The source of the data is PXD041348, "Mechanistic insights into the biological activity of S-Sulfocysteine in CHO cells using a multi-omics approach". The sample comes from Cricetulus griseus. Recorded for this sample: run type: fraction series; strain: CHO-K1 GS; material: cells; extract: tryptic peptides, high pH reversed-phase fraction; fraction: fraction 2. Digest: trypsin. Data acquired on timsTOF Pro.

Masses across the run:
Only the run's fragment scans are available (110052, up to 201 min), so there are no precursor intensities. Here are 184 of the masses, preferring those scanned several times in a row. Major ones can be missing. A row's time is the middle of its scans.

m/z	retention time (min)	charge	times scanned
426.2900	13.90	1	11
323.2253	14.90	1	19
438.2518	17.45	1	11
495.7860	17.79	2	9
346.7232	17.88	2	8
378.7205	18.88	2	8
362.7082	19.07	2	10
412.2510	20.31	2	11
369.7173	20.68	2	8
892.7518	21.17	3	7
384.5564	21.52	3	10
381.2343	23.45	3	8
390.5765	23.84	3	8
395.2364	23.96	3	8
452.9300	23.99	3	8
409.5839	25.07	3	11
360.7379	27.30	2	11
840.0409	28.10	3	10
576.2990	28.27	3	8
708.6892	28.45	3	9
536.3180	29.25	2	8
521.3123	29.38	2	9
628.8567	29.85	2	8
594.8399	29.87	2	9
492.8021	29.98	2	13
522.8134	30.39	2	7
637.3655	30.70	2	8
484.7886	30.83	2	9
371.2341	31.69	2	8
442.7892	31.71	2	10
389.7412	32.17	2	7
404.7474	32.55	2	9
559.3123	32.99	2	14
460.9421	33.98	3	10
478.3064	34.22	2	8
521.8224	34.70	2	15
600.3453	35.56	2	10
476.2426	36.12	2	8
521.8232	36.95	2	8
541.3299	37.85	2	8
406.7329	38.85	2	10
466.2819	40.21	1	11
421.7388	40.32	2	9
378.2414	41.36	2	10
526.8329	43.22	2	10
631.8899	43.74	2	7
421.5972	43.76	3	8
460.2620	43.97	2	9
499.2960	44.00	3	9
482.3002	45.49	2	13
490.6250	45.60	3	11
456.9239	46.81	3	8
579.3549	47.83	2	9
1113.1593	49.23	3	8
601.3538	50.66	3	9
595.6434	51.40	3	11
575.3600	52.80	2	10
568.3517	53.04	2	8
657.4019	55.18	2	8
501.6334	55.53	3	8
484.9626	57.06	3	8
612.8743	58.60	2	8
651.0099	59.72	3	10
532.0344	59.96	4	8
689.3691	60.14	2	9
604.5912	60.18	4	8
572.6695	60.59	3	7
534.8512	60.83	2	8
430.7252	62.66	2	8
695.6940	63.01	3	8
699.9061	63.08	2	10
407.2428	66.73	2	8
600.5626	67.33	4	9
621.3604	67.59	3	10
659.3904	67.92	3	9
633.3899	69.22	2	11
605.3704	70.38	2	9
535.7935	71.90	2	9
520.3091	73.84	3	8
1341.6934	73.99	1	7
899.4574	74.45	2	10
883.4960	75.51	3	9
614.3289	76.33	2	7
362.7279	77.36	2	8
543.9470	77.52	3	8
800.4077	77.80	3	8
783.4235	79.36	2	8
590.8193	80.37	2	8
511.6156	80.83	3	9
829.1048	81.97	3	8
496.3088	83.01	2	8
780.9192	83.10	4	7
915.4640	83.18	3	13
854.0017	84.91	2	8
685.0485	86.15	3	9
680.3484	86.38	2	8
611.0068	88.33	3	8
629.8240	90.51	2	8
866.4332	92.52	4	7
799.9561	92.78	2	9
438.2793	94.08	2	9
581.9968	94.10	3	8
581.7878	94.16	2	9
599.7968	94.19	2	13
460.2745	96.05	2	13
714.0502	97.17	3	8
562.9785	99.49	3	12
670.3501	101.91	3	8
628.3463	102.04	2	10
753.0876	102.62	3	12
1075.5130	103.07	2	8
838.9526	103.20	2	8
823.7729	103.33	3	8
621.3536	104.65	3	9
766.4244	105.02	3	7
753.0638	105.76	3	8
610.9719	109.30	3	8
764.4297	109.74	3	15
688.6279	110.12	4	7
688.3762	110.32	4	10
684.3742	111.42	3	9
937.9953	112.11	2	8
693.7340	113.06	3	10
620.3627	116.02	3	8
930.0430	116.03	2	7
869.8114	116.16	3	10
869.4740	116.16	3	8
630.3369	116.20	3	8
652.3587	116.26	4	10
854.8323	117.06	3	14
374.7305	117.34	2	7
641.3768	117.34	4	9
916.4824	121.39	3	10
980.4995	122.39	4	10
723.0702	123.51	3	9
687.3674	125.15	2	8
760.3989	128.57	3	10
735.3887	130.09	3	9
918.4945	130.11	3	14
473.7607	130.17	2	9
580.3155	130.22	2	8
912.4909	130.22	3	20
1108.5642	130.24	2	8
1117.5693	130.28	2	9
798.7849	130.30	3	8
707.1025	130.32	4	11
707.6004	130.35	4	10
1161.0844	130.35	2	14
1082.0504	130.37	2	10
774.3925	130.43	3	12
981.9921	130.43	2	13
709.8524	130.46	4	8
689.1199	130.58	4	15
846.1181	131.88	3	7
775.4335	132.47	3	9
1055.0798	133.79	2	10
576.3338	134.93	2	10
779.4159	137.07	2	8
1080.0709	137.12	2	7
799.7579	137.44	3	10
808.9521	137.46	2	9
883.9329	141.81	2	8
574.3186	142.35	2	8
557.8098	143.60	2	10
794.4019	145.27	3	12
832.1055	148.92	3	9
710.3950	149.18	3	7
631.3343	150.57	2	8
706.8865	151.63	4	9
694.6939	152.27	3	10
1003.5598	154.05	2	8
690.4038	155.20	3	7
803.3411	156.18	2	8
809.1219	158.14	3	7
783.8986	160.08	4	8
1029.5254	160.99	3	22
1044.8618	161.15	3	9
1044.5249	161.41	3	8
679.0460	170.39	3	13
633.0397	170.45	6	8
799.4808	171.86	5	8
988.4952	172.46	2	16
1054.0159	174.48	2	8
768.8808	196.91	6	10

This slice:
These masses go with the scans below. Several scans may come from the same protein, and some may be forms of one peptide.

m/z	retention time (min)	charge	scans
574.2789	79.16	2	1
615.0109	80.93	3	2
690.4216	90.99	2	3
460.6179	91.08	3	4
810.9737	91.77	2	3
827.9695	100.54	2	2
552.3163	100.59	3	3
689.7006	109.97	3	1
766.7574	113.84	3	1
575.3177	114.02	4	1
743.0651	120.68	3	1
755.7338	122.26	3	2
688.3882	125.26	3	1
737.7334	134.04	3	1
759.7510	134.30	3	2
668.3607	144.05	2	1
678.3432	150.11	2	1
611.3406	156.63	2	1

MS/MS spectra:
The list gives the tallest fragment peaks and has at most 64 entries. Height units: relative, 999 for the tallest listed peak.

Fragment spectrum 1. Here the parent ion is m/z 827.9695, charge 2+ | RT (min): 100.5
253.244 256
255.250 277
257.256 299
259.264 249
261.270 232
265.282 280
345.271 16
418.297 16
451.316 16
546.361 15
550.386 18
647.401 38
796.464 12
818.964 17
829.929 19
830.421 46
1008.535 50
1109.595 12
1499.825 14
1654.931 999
Putative peptide: [TMTpro]-IQTPDMDVK[TMTpro]
Match confidence: 90%
Fragment assignments:
m/z 451.316: y1+ +K[TMTpro]
m/z 550.386: y2+ +V
m/z 796.464: y4+ +MD
m/z 1008.535: y6+ +PD
m/z 1109.595: y7+ +T
m/z 418.297: b1+ +[TMTpro]-I
m/z 546.361: b2+ +Q
m/z 647.401: b3+ +T
m/z 818.964: precursor-H2O++
m/z 1654.931: precursor+

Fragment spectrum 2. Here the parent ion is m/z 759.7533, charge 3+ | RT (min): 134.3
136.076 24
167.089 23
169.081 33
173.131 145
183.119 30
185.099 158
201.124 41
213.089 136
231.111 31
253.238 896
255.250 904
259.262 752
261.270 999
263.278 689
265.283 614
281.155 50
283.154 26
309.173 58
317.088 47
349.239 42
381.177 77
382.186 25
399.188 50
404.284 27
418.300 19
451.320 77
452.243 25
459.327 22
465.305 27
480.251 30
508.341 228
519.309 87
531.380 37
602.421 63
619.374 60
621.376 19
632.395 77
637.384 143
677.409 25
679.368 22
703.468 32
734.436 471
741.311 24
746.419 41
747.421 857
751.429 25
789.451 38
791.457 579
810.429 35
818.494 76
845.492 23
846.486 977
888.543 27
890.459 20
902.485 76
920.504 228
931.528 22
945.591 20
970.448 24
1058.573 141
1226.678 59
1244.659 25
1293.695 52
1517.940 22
Putative peptide: [TMTpro]-VDIDVPDVSIEGPEGK[TMTpro]
Match confidence: 99%
Fragment assignments:
m/z 451.320: y1+ +K[TMTpro]
m/z 508.341: y2+ +G
m/z 637.384: y3+ +E
m/z 734.436: y4+ +P
m/z 791.457: y5+ +G
m/z 920.504: y6+ +E
m/z 404.284: b1+ +[TMTpro]-V
m/z 519.309: b2+ +D
m/z 632.395: b3+ +I
m/z 747.421: b4+ +D
m/z 846.486: b5+ +V
m/z 1058.573: b7+ +PD
m/z 1244.659: b9+ +VS
m/z 619.374: y3-H2O+
m/z 902.485: y6-H2O+
m/z 452.243: y6-NH3++
m/z 818.494: a5+
m/z 399.188: int(PDVS)

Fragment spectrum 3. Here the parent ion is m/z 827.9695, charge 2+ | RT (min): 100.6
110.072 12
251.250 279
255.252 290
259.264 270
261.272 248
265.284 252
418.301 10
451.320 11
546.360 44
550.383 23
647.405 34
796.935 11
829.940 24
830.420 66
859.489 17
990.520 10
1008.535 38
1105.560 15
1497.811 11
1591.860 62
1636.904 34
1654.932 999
Same precursor as scan 1 and at about the same time. Recurring here: that scan's b1+, b2+, b3+, y1+, y2+ and y6+.
Putative peptide: [TMTpro]-IQTPDMDVK[TMTpro]
Match confidence: 90%
Fragment assignments:
m/z 451.320: y1+ +K[TMTpro]
m/z 550.383: y2+ +V
m/z 1008.535: y6+
m/z 418.301: b1+ +[TMTpro]-I
m/z 546.360: b2+ +Q
m/z 647.405: b3+ +T
m/z 859.489: b5+ +PD
m/z 990.520: b6+ +M
m/z 1105.560: b7+ +D
m/z 1654.932: precursor+

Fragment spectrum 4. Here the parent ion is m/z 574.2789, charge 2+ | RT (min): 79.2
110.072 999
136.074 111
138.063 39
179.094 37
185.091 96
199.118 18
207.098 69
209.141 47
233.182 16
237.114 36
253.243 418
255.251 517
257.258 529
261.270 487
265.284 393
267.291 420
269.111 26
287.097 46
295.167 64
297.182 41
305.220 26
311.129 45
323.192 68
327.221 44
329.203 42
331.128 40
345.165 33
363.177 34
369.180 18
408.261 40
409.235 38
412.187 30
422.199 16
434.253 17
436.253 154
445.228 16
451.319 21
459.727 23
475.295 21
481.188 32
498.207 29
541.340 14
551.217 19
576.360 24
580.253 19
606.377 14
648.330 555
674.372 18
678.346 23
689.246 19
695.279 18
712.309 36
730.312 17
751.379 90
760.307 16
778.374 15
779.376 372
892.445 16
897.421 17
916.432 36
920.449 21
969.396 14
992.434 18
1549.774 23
Putative peptide: [TMTpro]-MPDMHVN
Match confidence: 90%
Fragment assignments:
m/z 712.309: y6+
m/z 436.253: b1+ +[TMTpro]-M
m/z 648.330: b3+ +PD
m/z 779.376: b4+ +M
m/z 916.432: b5+ +H
m/z 695.279: y6-NH3+
m/z 408.261: a1+
m/z 751.379: a4+
m/z 481.188: int(PDMH)
m/z 580.253: int(PDMHV)
m/z 110.072: H immonium

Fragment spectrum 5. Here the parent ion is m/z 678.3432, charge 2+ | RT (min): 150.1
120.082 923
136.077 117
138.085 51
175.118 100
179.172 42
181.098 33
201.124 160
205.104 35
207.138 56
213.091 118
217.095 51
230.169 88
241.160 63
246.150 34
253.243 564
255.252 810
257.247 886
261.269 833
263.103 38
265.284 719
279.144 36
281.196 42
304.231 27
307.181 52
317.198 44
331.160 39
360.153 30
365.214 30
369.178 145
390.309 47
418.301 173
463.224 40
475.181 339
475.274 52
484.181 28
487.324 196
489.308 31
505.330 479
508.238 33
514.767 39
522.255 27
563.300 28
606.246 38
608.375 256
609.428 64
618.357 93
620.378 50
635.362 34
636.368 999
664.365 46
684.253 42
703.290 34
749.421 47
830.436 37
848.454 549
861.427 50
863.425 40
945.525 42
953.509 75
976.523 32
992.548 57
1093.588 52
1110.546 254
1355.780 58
Putative peptide: [TMTpro]-ISMPDFDLN
Match confidence: 95%
Fragment assignments:
m/z 508.238: y4+
m/z 418.301: b1+ +[TMTpro]-I
m/z 505.330: b2+ +S
m/z 636.368: b3+ +M
m/z 848.454: b5+ +PD
m/z 1110.546: b7+ +FD
m/z 606.246: y5-NH3+
m/z 703.290: y6-NH3+
m/z 487.324: b2-H2O+
m/z 618.357: b3-H2O+
m/z 830.436: b5-H2O+
m/z 390.309: a1+
m/z 608.375: a3+
m/z 360.153: int(PDF)
m/z 475.181: int(PDFD)
m/z 120.082: F immonium

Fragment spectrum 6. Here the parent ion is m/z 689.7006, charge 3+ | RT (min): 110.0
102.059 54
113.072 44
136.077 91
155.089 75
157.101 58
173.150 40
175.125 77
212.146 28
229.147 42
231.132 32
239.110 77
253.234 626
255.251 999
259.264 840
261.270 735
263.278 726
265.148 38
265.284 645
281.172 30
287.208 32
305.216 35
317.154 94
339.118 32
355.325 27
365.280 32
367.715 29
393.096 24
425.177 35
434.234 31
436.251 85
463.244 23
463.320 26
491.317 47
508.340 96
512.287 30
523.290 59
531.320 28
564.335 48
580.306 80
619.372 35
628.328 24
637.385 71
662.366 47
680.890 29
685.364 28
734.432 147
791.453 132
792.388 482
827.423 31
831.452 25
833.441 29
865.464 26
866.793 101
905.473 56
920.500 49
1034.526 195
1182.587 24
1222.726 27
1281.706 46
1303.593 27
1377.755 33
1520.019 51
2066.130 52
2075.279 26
Putative peptide: [TMTpro]-MSGPDIEIEGPEGK[TMTpro]
Match confidence: 99%
Fragment assignments:
m/z 508.340: y2+ +GK[TMTpro]
m/z 637.385: y3+ +E
m/z 734.432: y4+ +P
m/z 367.715: y4++
m/z 791.453: y5+ +G
m/z 920.500: y6+ +E
m/z 436.251: b1+ +[TMTpro]-M
m/z 523.290: b2+ +S
m/z 580.306: b3+ +G
m/z 792.388: b5+ +PD
m/z 905.473: b6+ +I
m/z 1034.526: b7+ +E
m/z 491.317: y2-NH3+
m/z 619.372: y3-H2O+
m/z 305.216: whole tag

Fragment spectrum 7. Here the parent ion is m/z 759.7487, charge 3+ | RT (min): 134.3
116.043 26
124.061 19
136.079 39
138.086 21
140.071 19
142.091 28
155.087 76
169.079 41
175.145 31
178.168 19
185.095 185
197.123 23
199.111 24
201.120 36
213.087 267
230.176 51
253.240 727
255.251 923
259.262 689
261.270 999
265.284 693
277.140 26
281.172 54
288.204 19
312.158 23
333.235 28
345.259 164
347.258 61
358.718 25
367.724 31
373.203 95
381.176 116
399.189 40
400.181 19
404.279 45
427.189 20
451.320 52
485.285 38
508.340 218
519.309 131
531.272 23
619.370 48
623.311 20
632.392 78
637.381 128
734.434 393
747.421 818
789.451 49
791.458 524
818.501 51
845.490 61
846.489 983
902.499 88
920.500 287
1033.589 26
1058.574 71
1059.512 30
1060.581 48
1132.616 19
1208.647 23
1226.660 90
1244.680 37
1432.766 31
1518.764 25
The same precursor as scan 2 and at about the same time. Shared peaks include that scan's b7+, b9+, y1+, y2+, y3+, y4+, y5+ and y6+.
Putative peptide: [TMTpro]-VDIDVPDVSIEGPEGK[TMTpro]
Match confidence: 99%
Fragment assignments:
m/z 451.320: y1+ +K[TMTpro]
m/z 508.340: y2+ +G
m/z 637.381: y3+ +E
m/z 734.434: y4+ +P
m/z 367.724: y4++
m/z 791.458: y5+ +G
m/z 920.500: y6+ +E
m/z 1033.589: y7+ +I
m/z 404.279: b1+ +[TMTpro]-V
m/z 519.309: b2+ +D
m/z 632.392: b3+ +I
m/z 747.421: b4+ +D
m/z 846.489: b5+ +V
m/z 1058.574: b7+ +PD
m/z 1244.680: b9+ +VS
m/z 619.370: y3-H2O+
m/z 358.718: y4-H2O++
m/z 902.499: y6-H2O+
m/z 1226.660: b9-H2O+
m/z 213.087: int(PD)
m/z 312.158: int(DVP)
m/z 399.189: int(PDVS)

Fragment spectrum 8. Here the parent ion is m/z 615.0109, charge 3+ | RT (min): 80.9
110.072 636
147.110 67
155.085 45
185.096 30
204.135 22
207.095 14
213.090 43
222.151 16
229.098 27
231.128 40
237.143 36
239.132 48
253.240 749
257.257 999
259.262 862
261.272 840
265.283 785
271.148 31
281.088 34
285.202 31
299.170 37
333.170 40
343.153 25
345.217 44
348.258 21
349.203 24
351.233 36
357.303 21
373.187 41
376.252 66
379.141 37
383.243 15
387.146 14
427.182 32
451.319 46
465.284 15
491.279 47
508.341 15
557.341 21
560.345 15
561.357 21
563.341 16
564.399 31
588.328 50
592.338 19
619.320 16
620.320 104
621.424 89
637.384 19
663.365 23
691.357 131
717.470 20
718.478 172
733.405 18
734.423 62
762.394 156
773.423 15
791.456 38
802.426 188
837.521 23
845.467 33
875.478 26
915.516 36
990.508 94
Putative peptide: [TMTpro]-APDVDIHGPEGK[TMTpro]
Match confidence: 95%
Fragment assignments:
m/z 451.319: y1+ +K[TMTpro]
m/z 508.341: y2+ +G
m/z 637.384: y3+ +E
m/z 791.456: y5+ +GP
m/z 376.252: b1+ +[TMTpro]-A
m/z 588.328: b3+ +PD
m/z 802.426: b5+ +VD
m/z 915.516: b6+ +I
m/z 348.258: a1+
m/z 110.072: H immonium

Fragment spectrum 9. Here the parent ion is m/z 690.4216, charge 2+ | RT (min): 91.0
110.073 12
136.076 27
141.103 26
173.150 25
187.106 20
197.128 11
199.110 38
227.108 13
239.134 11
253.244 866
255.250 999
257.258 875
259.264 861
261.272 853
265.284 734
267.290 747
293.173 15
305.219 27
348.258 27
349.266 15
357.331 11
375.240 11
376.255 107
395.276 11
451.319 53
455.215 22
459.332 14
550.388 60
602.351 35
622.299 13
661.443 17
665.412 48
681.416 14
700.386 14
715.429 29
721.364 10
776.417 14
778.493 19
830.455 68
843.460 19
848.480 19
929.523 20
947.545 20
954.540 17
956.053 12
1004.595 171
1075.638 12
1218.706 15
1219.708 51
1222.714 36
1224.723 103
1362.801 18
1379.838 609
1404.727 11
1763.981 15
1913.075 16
Putative peptide: [TMTpro]-APELDVK[TMTpro]
Match confidence: 90%
Fragment assignments:
m/z 451.319: y1+ +K[TMTpro]
m/z 550.388: y2+ +V
m/z 665.412: y3+ +D
m/z 778.493: y4+ +L
m/z 1004.595: y6+ +PE
m/z 376.255: b1+ +[TMTpro]-A
m/z 602.351: b3+ +PE
m/z 715.429: b4+ +L
m/z 830.455: b5+ +D
m/z 929.523: b6+ +V
m/z 348.258: a1+
m/z 681.416: precursor-H2O++
m/z 1379.838: precursor+

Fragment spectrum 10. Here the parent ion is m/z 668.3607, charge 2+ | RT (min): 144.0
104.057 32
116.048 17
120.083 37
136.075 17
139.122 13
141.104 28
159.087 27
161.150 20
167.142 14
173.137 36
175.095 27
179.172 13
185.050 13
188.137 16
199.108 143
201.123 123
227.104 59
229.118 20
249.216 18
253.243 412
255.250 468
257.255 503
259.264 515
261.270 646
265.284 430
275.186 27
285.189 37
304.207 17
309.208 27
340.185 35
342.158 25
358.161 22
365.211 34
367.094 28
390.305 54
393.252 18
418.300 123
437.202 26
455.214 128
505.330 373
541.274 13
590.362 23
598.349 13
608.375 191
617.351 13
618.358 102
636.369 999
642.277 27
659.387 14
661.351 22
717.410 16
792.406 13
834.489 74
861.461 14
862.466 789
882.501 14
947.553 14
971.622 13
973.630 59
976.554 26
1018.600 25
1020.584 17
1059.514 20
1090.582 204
Putative peptide: [TMTpro]-ISMPEIDLN
Match confidence: 85%
Fragment assignments:
m/z 418.300: b1+ +[TMTpro]-I
m/z 505.330: b2+ +S
m/z 636.369: b3+ +M
m/z 862.466: b5+ +PE
m/z 1090.582: b7+ +ID
m/z 229.118: y2-NH3+
m/z 618.358: b3-H2O+
m/z 390.305: a1+
m/z 608.375: a3+
m/z 340.185: int(PEI)
m/z 358.161: int(EID)
m/z 455.214: int(PEID)

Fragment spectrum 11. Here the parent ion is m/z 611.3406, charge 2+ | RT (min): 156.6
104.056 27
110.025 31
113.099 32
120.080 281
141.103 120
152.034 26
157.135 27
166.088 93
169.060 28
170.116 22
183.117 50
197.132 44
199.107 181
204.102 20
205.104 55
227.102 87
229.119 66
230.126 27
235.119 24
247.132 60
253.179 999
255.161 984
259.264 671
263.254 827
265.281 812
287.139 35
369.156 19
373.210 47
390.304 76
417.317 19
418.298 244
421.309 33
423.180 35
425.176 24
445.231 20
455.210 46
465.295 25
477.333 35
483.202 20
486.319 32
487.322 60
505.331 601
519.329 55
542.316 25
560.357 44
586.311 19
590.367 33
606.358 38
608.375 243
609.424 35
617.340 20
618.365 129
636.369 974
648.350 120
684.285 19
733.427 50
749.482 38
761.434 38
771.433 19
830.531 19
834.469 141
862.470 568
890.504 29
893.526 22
Compared with scan 10, this peptide measures about 114.04 Da lighter. Recurring here: that scan's b1+, b2+, b3+ and b5+.
Putative peptide: [TMTpro]-ISMPEIDL
Match confidence: 98%
Fragment assignments:
m/z 247.132: y2+ +DL
m/z 586.311: y5+ +PEI
m/z 418.298: b1+ +[TMTpro]-I
m/z 505.331: b2+ +S
m/z 636.369: b3+ +M
m/z 733.427: b4+ +P
m/z 862.470: b5+ +E
m/z 229.119: y2-H2O+
m/z 487.322: b2-H2O+
m/z 618.365: b3-H2O+
m/z 390.304: a1+
m/z 477.333: a2+
m/z 608.375: a3+
m/z 834.469: a5+

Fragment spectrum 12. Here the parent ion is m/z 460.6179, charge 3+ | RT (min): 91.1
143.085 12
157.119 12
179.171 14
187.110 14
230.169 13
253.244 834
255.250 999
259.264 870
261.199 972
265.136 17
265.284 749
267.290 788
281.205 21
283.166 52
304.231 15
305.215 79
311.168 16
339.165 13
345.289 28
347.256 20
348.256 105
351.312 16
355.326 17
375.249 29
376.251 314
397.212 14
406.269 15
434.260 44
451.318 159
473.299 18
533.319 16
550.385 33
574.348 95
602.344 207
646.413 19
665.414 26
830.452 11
The same neutral mass as scan 9, at another charge and at about the same time. The peaks in common include scan 9's b1+, b3+, b5+, y1+, y2+ and y3+.
Putative peptide: [TMTpro]-APELDVK[TMTpro]
Match confidence: 90%
Fragment assignments:
m/z 451.318: y1+ +K[TMTpro]
m/z 550.385: y2+ +V
m/z 665.414: y3+ +D
m/z 376.251: b1+ +[TMTpro]-A
m/z 473.299: b2+ +P
m/z 602.344: b3+ +E
m/z 830.452: b5+ +LD
m/z 348.256: a1+
m/z 574.348: a3+
m/z 305.215: whole tag

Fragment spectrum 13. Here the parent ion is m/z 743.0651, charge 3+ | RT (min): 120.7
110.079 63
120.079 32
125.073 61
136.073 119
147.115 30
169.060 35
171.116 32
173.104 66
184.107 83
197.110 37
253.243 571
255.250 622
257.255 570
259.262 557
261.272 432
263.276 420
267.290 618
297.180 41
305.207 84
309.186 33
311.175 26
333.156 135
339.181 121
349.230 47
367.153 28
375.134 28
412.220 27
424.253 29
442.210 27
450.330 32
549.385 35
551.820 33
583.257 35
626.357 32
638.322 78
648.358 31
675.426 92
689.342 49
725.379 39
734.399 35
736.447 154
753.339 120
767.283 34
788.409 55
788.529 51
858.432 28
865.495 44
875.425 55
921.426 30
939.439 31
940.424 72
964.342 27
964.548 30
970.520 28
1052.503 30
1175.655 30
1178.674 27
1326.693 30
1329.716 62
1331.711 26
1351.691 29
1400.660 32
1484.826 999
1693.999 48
Putative peptide: [TMTpro]-ADM[Oxidation]DVSLPNVEGDLK[TMTpro]
Match confidence: 90%
Fragment assignments:
m/z 736.447: y4+
m/z 865.495: y5+ +E
m/z 964.548: y6+ +V
m/z 1175.655: y8+ +PN
m/z 638.322: b3+ +[TMTpro]-ADM[Oxidation]
m/z 753.339: b4+ +D
m/z 939.439: b6+ +VS
m/z 689.342: b4-CH4SO+
m/z 788.409: b5-CH4SO+
m/z 921.426: b6-H2O+

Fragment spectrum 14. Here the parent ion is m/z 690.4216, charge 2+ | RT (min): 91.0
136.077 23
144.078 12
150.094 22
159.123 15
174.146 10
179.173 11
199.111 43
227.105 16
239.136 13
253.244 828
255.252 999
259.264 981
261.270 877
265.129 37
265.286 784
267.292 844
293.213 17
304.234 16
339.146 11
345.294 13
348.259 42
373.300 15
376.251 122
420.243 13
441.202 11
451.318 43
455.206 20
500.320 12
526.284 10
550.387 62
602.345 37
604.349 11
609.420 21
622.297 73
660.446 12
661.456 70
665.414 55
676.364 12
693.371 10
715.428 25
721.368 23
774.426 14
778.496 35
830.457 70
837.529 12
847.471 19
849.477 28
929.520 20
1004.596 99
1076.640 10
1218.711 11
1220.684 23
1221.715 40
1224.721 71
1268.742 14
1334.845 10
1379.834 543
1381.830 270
The same precursor as scan 9 and at about the same time. Shared peaks include that scan's b4+, b5+, b6+, y1+, y2+, y3+, y4+ and y6+.
Putative peptide: [TMTpro]-APELDVK[TMTpro]
Match confidence: 90%
Fragment assignments:
m/z 451.318: y1+ +K[TMTpro]
m/z 550.387: y2+ +V
m/z 665.414: y3+ +D
m/z 778.496: y4+ +L
m/z 1004.596: y6+ +PE
m/z 376.251: b1+ +[TMTpro]-A
m/z 602.345: b3+ +PE
m/z 715.428: b4+ +L
m/z 830.457: b5+ +D
m/z 929.520: b6+ +V
m/z 348.259: a1+
m/z 1379.834: precursor+

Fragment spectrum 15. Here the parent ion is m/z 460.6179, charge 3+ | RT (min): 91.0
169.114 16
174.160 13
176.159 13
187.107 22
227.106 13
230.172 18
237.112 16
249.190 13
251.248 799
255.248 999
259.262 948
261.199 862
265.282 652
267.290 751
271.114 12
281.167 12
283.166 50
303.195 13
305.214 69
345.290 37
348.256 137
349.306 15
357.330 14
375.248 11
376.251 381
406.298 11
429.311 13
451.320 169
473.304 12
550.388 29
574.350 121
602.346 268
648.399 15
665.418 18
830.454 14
The same precursor as scan 12 and at about the same time. Recurring here: scan 12's b1+, b2+, b3+, b5+, y1+, y2+ and y3+.
Putative peptide: [TMTpro]-APELDVK[TMTpro]
Match confidence: 99%
Fragment assignments:
m/z 451.320: y1+ +K[TMTpro]
m/z 550.388: y2+ +V
m/z 665.418: y3+ +D
m/z 376.251: b1+ +[TMTpro]-A
m/z 473.304: b2+ +P
m/z 602.346: b3+ +E
m/z 830.454: b5+ +LD
m/z 348.256: a1+
m/z 574.350: a3+
m/z 305.214: whole tag

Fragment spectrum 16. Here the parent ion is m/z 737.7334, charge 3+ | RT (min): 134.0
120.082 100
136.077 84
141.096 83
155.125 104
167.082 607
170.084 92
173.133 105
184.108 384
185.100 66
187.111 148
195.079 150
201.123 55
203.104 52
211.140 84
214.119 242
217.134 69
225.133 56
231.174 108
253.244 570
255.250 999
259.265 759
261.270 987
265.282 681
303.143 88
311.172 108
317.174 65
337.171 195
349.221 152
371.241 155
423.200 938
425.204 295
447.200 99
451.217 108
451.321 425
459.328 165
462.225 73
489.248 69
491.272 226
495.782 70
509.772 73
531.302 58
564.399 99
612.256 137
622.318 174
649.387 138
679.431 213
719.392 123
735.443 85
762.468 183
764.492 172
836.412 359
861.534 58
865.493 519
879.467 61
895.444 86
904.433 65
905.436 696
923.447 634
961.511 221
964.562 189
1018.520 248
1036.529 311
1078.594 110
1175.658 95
Compared with scan 13, the neutral mass is about 16.00 Da lighter. Recurring here: that scan's y5+, y6+ and y8+. Shifted by that mass: scan 13's b3+ to 622.318, b6+ to 923.447.
Putative peptide: [TMTpro]-ADMDVSLPNVEGDLK[TMTpro]
Match confidence: 99%
Fragment assignments:
m/z 451.321: y1+ +K[TMTpro]
m/z 564.399: y2+ +L
m/z 679.431: y3+ +D
m/z 865.493: y5+ +EG
m/z 964.562: y6+ +V
m/z 1078.594: y7+ +N
m/z 1175.658: y8+ +P
m/z 491.272: b2+ +[TMTpro]-AD
m/z 622.318: b3+ +M
m/z 836.412: b5+ +DV
m/z 923.447: b6+ +S
m/z 1036.529: b7+ +L
m/z 905.436: b6-H2O+
m/z 1018.520: b7-H2O+
m/z 895.444: a6+
m/z 311.172: int(PNV)

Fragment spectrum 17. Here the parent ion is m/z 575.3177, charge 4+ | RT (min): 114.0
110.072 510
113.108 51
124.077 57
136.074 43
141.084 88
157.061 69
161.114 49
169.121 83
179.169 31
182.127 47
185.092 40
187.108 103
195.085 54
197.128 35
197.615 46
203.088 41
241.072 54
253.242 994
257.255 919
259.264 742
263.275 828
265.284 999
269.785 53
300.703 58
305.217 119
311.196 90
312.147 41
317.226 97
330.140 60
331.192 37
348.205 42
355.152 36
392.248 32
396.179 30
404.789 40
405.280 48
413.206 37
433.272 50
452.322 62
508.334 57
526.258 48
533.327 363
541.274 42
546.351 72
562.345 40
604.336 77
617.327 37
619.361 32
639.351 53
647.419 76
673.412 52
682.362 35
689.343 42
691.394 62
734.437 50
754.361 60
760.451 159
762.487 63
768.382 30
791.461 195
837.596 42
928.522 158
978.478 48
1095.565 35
Putative peptide: [TMTpro]-LDINAPDVDIHGPEGK[TMTpro]
Match confidence: 90%
Fragment assignments:
m/z 508.334: y2+ +GK[TMTpro]
m/z 734.437: y4+ +PE
m/z 791.461: y5+ +G
m/z 928.522: y6+ +H
m/z 533.327: b2+ +[TMTpro]-LD
m/z 760.451: b4+ +IN
m/z 110.072: H immonium
m/z 305.217: whole tag

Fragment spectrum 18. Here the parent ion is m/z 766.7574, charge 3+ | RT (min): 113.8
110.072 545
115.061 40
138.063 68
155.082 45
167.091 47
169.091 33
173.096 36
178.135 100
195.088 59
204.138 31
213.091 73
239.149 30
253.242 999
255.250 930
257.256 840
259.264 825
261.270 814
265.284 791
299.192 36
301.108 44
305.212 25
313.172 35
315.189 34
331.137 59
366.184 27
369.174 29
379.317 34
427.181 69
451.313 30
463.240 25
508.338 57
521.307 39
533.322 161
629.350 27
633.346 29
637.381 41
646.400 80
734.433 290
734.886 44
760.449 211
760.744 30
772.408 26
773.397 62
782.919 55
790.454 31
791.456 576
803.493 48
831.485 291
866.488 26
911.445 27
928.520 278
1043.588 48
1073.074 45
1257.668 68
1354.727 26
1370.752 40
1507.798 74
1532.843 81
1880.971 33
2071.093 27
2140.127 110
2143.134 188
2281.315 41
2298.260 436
The same neutral mass as scan 17, in a different charge state and at about the same time. Recurring here: scan 17's b2+, b4+, y2+, y4+, y5+ and y6+.
Putative peptide: [TMTpro]-LDINAPDVDIHGPEGK[TMTpro]
Match confidence: 99%
Fragment assignments:
m/z 451.313: y1+ +K[TMTpro]
m/z 508.338: y2+ +G
m/z 637.381: y3+ +E
m/z 734.433: y4+ +P
m/z 791.456: y5+ +G
m/z 928.520: y6+ +H
m/z 521.307: y7++ +I
m/z 1880.971: y15+
m/z 533.322: b2+ +[TMTpro]-LD
m/z 646.400: b3+ +I
m/z 760.449: b4+ +N
m/z 831.485: b5+ +A
m/z 1043.588: b7+ +PD
m/z 1257.668: b9+ +VD
m/z 1370.752: b10+ +I
m/z 1507.798: b11+ +H
m/z 782.919: b12++ +G
m/z 803.493: a5+
m/z 760.744: precursor-H2O+++
m/z 2298.260: precursor+
m/z 427.181: int(PDVD)
m/z 110.072: H immonium
m/z 305.212: whole tag

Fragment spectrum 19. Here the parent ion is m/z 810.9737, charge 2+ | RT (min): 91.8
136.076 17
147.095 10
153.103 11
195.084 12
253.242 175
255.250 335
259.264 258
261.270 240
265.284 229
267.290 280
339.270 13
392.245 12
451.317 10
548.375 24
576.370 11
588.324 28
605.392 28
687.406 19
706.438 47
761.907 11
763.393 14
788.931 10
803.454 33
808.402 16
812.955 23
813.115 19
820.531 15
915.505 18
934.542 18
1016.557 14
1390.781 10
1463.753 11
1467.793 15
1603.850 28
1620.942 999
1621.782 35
Putative peptide: [TMTpro]-GPEVDITGPK[TMTpro]
Match confidence: 90%
Fragment assignments:
m/z 451.317: y1+ +K[TMTpro]
m/z 548.375: y2+ +P
m/z 605.392: y3+ +G
m/z 706.438: y4+ +T
m/z 934.542: y6+ +DI
m/z 588.324: b3+ +[TMTpro]-GPE
m/z 687.406: b4+ +V
m/z 915.505: b6+ +DI
m/z 1016.557: b7+ +T
m/z 1620.942: precursor+

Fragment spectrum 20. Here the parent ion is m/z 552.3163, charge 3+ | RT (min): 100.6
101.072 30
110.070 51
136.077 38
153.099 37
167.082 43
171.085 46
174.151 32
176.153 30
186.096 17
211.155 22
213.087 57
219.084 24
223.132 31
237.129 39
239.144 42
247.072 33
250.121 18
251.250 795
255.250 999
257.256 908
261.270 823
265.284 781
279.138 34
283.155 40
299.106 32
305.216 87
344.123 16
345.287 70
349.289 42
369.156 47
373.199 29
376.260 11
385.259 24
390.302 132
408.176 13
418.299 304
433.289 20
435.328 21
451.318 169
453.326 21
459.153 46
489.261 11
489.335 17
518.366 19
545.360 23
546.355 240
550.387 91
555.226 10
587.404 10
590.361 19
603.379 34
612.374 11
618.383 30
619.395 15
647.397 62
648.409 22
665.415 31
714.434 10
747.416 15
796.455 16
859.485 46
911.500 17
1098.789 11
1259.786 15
Same neutral mass as scan 1, at another charge and at about the same time. The peaks in common include scan 1's b1+, b2+, b3+, y1+, y2+ and y4+.
Putative peptide: [TMTpro]-IQTPDMDVK[TMTpro]
Match confidence: 99%
Fragment assignments:
m/z 451.318: y1+ +K[TMTpro]
m/z 550.387: y2+ +V
m/z 665.415: y3+ +D
m/z 796.455: y4+ +M
m/z 418.299: b1+ +[TMTpro]-I
m/z 546.355: b2+ +Q
m/z 647.397: b3+ +T
m/z 859.485: b5+ +PD
m/z 390.302: a1+
m/z 518.366: a2+
m/z 101.072: Q immonium
m/z 305.216: whole tag

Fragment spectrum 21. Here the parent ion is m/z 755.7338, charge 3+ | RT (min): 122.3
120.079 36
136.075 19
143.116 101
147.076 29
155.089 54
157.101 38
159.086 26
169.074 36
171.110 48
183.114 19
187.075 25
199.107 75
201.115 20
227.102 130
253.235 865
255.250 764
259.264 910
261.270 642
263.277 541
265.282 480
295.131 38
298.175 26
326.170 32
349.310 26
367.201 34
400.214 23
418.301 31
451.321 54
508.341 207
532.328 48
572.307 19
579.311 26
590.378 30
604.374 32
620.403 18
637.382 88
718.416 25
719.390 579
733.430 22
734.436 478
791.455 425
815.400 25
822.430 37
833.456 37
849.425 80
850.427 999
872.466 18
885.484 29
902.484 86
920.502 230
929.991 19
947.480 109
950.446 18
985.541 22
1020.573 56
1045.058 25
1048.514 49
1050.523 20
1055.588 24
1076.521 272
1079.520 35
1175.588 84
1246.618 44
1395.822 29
Putative peptide: [TMTpro]-LDADMPEVAVEGPEGK[TMTpro]
Match confidence: 99%
Fragment assignments:
m/z 451.321: y1+ +K[TMTpro]
m/z 508.341: y2+ +G
m/z 637.382: y3+ +E
m/z 734.436: y4+ +P
m/z 791.455: y5+ +G
m/z 920.502: y6+ +E
m/z 418.301: b1+ +[TMTpro]-L
m/z 719.390: b4+ +DAD
m/z 850.427: b5+ +M
m/z 947.480: b6+ +P
m/z 1076.521: b7+ +E
m/z 1175.588: b8+ +V
m/z 1246.618: b9+ +A
m/z 902.484: y6-H2O+
m/z 822.430: a5+
m/z 326.170: int(PEV)

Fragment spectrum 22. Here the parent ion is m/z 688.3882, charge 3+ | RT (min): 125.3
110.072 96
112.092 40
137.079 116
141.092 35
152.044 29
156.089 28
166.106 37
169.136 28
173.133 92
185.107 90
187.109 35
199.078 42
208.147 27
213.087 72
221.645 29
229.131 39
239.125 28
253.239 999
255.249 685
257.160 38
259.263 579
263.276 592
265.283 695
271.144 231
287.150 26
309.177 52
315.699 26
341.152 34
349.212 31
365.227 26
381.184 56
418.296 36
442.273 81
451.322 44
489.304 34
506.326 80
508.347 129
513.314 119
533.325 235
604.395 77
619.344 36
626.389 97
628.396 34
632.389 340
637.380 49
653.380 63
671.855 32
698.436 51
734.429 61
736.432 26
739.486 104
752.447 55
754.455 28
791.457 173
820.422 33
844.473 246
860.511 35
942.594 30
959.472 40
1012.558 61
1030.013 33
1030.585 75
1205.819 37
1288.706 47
Against scan 7, this peptide measures about 214.08 Da lighter. Shared peaks include that scan's y1+, y2+, y3+, y4+ and y5+. Shifted by that mass: scan 7's b7+ to 844.473 (b5+ here), b9+ to 1030.585 (b7+ here).
Putative peptide: [TMTpro]-IDVPDVSIEGPEGK[TMTpro]
Match confidence: 99%
Fragment assignments:
m/z 451.322: y1+ +K[TMTpro]
m/z 508.347: y2+ +G
m/z 637.380: y3+ +E
m/z 734.429: y4+ +P
m/z 791.457: y5+ +G
m/z 418.296: b1+ +[TMTpro]-I
m/z 533.325: b2+ +D
m/z 632.389: b3+ +V
m/z 844.473: b5+ +PD
m/z 1030.585: b7+ +VS
m/z 1012.558: b7-H2O+
m/z 604.395: a3+

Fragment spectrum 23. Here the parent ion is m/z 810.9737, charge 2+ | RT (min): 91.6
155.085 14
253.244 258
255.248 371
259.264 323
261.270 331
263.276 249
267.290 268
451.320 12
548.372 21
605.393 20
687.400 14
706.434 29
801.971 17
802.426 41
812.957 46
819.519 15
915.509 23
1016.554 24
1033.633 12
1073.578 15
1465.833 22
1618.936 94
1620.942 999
Same precursor as scan 19 and at about the same time. Recurring here: scan 19's b4+, b6+, b7+, y1+, y2+, y3+ and y4+.
Putative peptide: [TMTpro]-GPEVDITGPK[TMTpro]
Match confidence: 90%
Fragment assignments:
m/z 451.320: y1+ +K[TMTpro]
m/z 548.372: y2+ +P
m/z 605.393: y3+ +G
m/z 706.434: y4+ +T
m/z 819.519: y5+ +I
m/z 687.400: b4+
m/z 802.426: b5+ +D
m/z 915.509: b6+ +I
m/z 1016.554: b7+ +T
m/z 1073.578: b8+ +G
m/z 801.971: precursor-H2O++
m/z 1620.942: precursor+

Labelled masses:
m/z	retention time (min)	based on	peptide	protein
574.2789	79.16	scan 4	[TMTpro]-MPDMHVN	Ahnak
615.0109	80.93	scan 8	[TMTpro]-APDVDIHGPEGK[TMTpro]	Ahnak
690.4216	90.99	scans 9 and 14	[TMTpro]-APELDVK[TMTpro]	Ahnak
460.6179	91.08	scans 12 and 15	[TMTpro]-APELDVK[TMTpro]	Ahnak
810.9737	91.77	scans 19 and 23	[TMTpro]-GPEVDITGPK[TMTpro]	Ahnak
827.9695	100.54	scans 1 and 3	[TMTpro]-IQTPDMDVK[TMTpro]	Ahnak
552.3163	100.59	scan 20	[TMTpro]-IQTPDMDVK[TMTpro]	Ahnak
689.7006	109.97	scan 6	[TMTpro]-MSGPDIEIEGPEGK[TMTpro]	Ahnak
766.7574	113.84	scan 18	[TMTpro]-LDINAPDVDIHGPEGK[TMTpro]	Ahnak
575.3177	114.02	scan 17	[TMTpro]-LDINAPDVDIHGPEGK[TMTpro]	Ahnak
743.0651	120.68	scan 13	[TMTpro]-ADM[Oxidation]DVSLPNVEGDLK[TMTpro]	Ahnak
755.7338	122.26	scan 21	[TMTpro]-LDADMPEVAVEGPEGK[TMTpro]	Ahnak
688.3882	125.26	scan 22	[TMTpro]-IDVPDVSIEGPEGK[TMTpro]	Ahnak
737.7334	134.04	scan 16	[TMTpro]-ADMDVSLPNVEGDLK[TMTpro]	Ahnak
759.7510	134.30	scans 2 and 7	[TMTpro]-VDIDVPDVSIEGPEGK[TMTpro]	Ahnak
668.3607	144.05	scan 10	[TMTpro]-ISMPEIDLN	Ahnak
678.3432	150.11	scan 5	[TMTpro]-ISMPDFDLN	Ahnak
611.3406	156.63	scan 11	[TMTpro]-ISMPEIDL	Ahnak

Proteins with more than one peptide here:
- Scans 1, 2, 3, 4, 5, 6, 7, 8, 9, 10, 11, 12, 13, 14, 15, 16, 17, 18, 19, 20, 21, 22 and 23: 14 peptides of Neuroblast differentiation-associated protein AHNAK isoform X20 (Ahnak, A0A9J7GVT0). These scans cover residues 2272-2278, 2282-2297, 2351-2364, 2537-2562, 3034-3042, 3050-3064, 3075-3090, 3098-3104, 3108-3116 and 3179-3187 of its 5551 residues.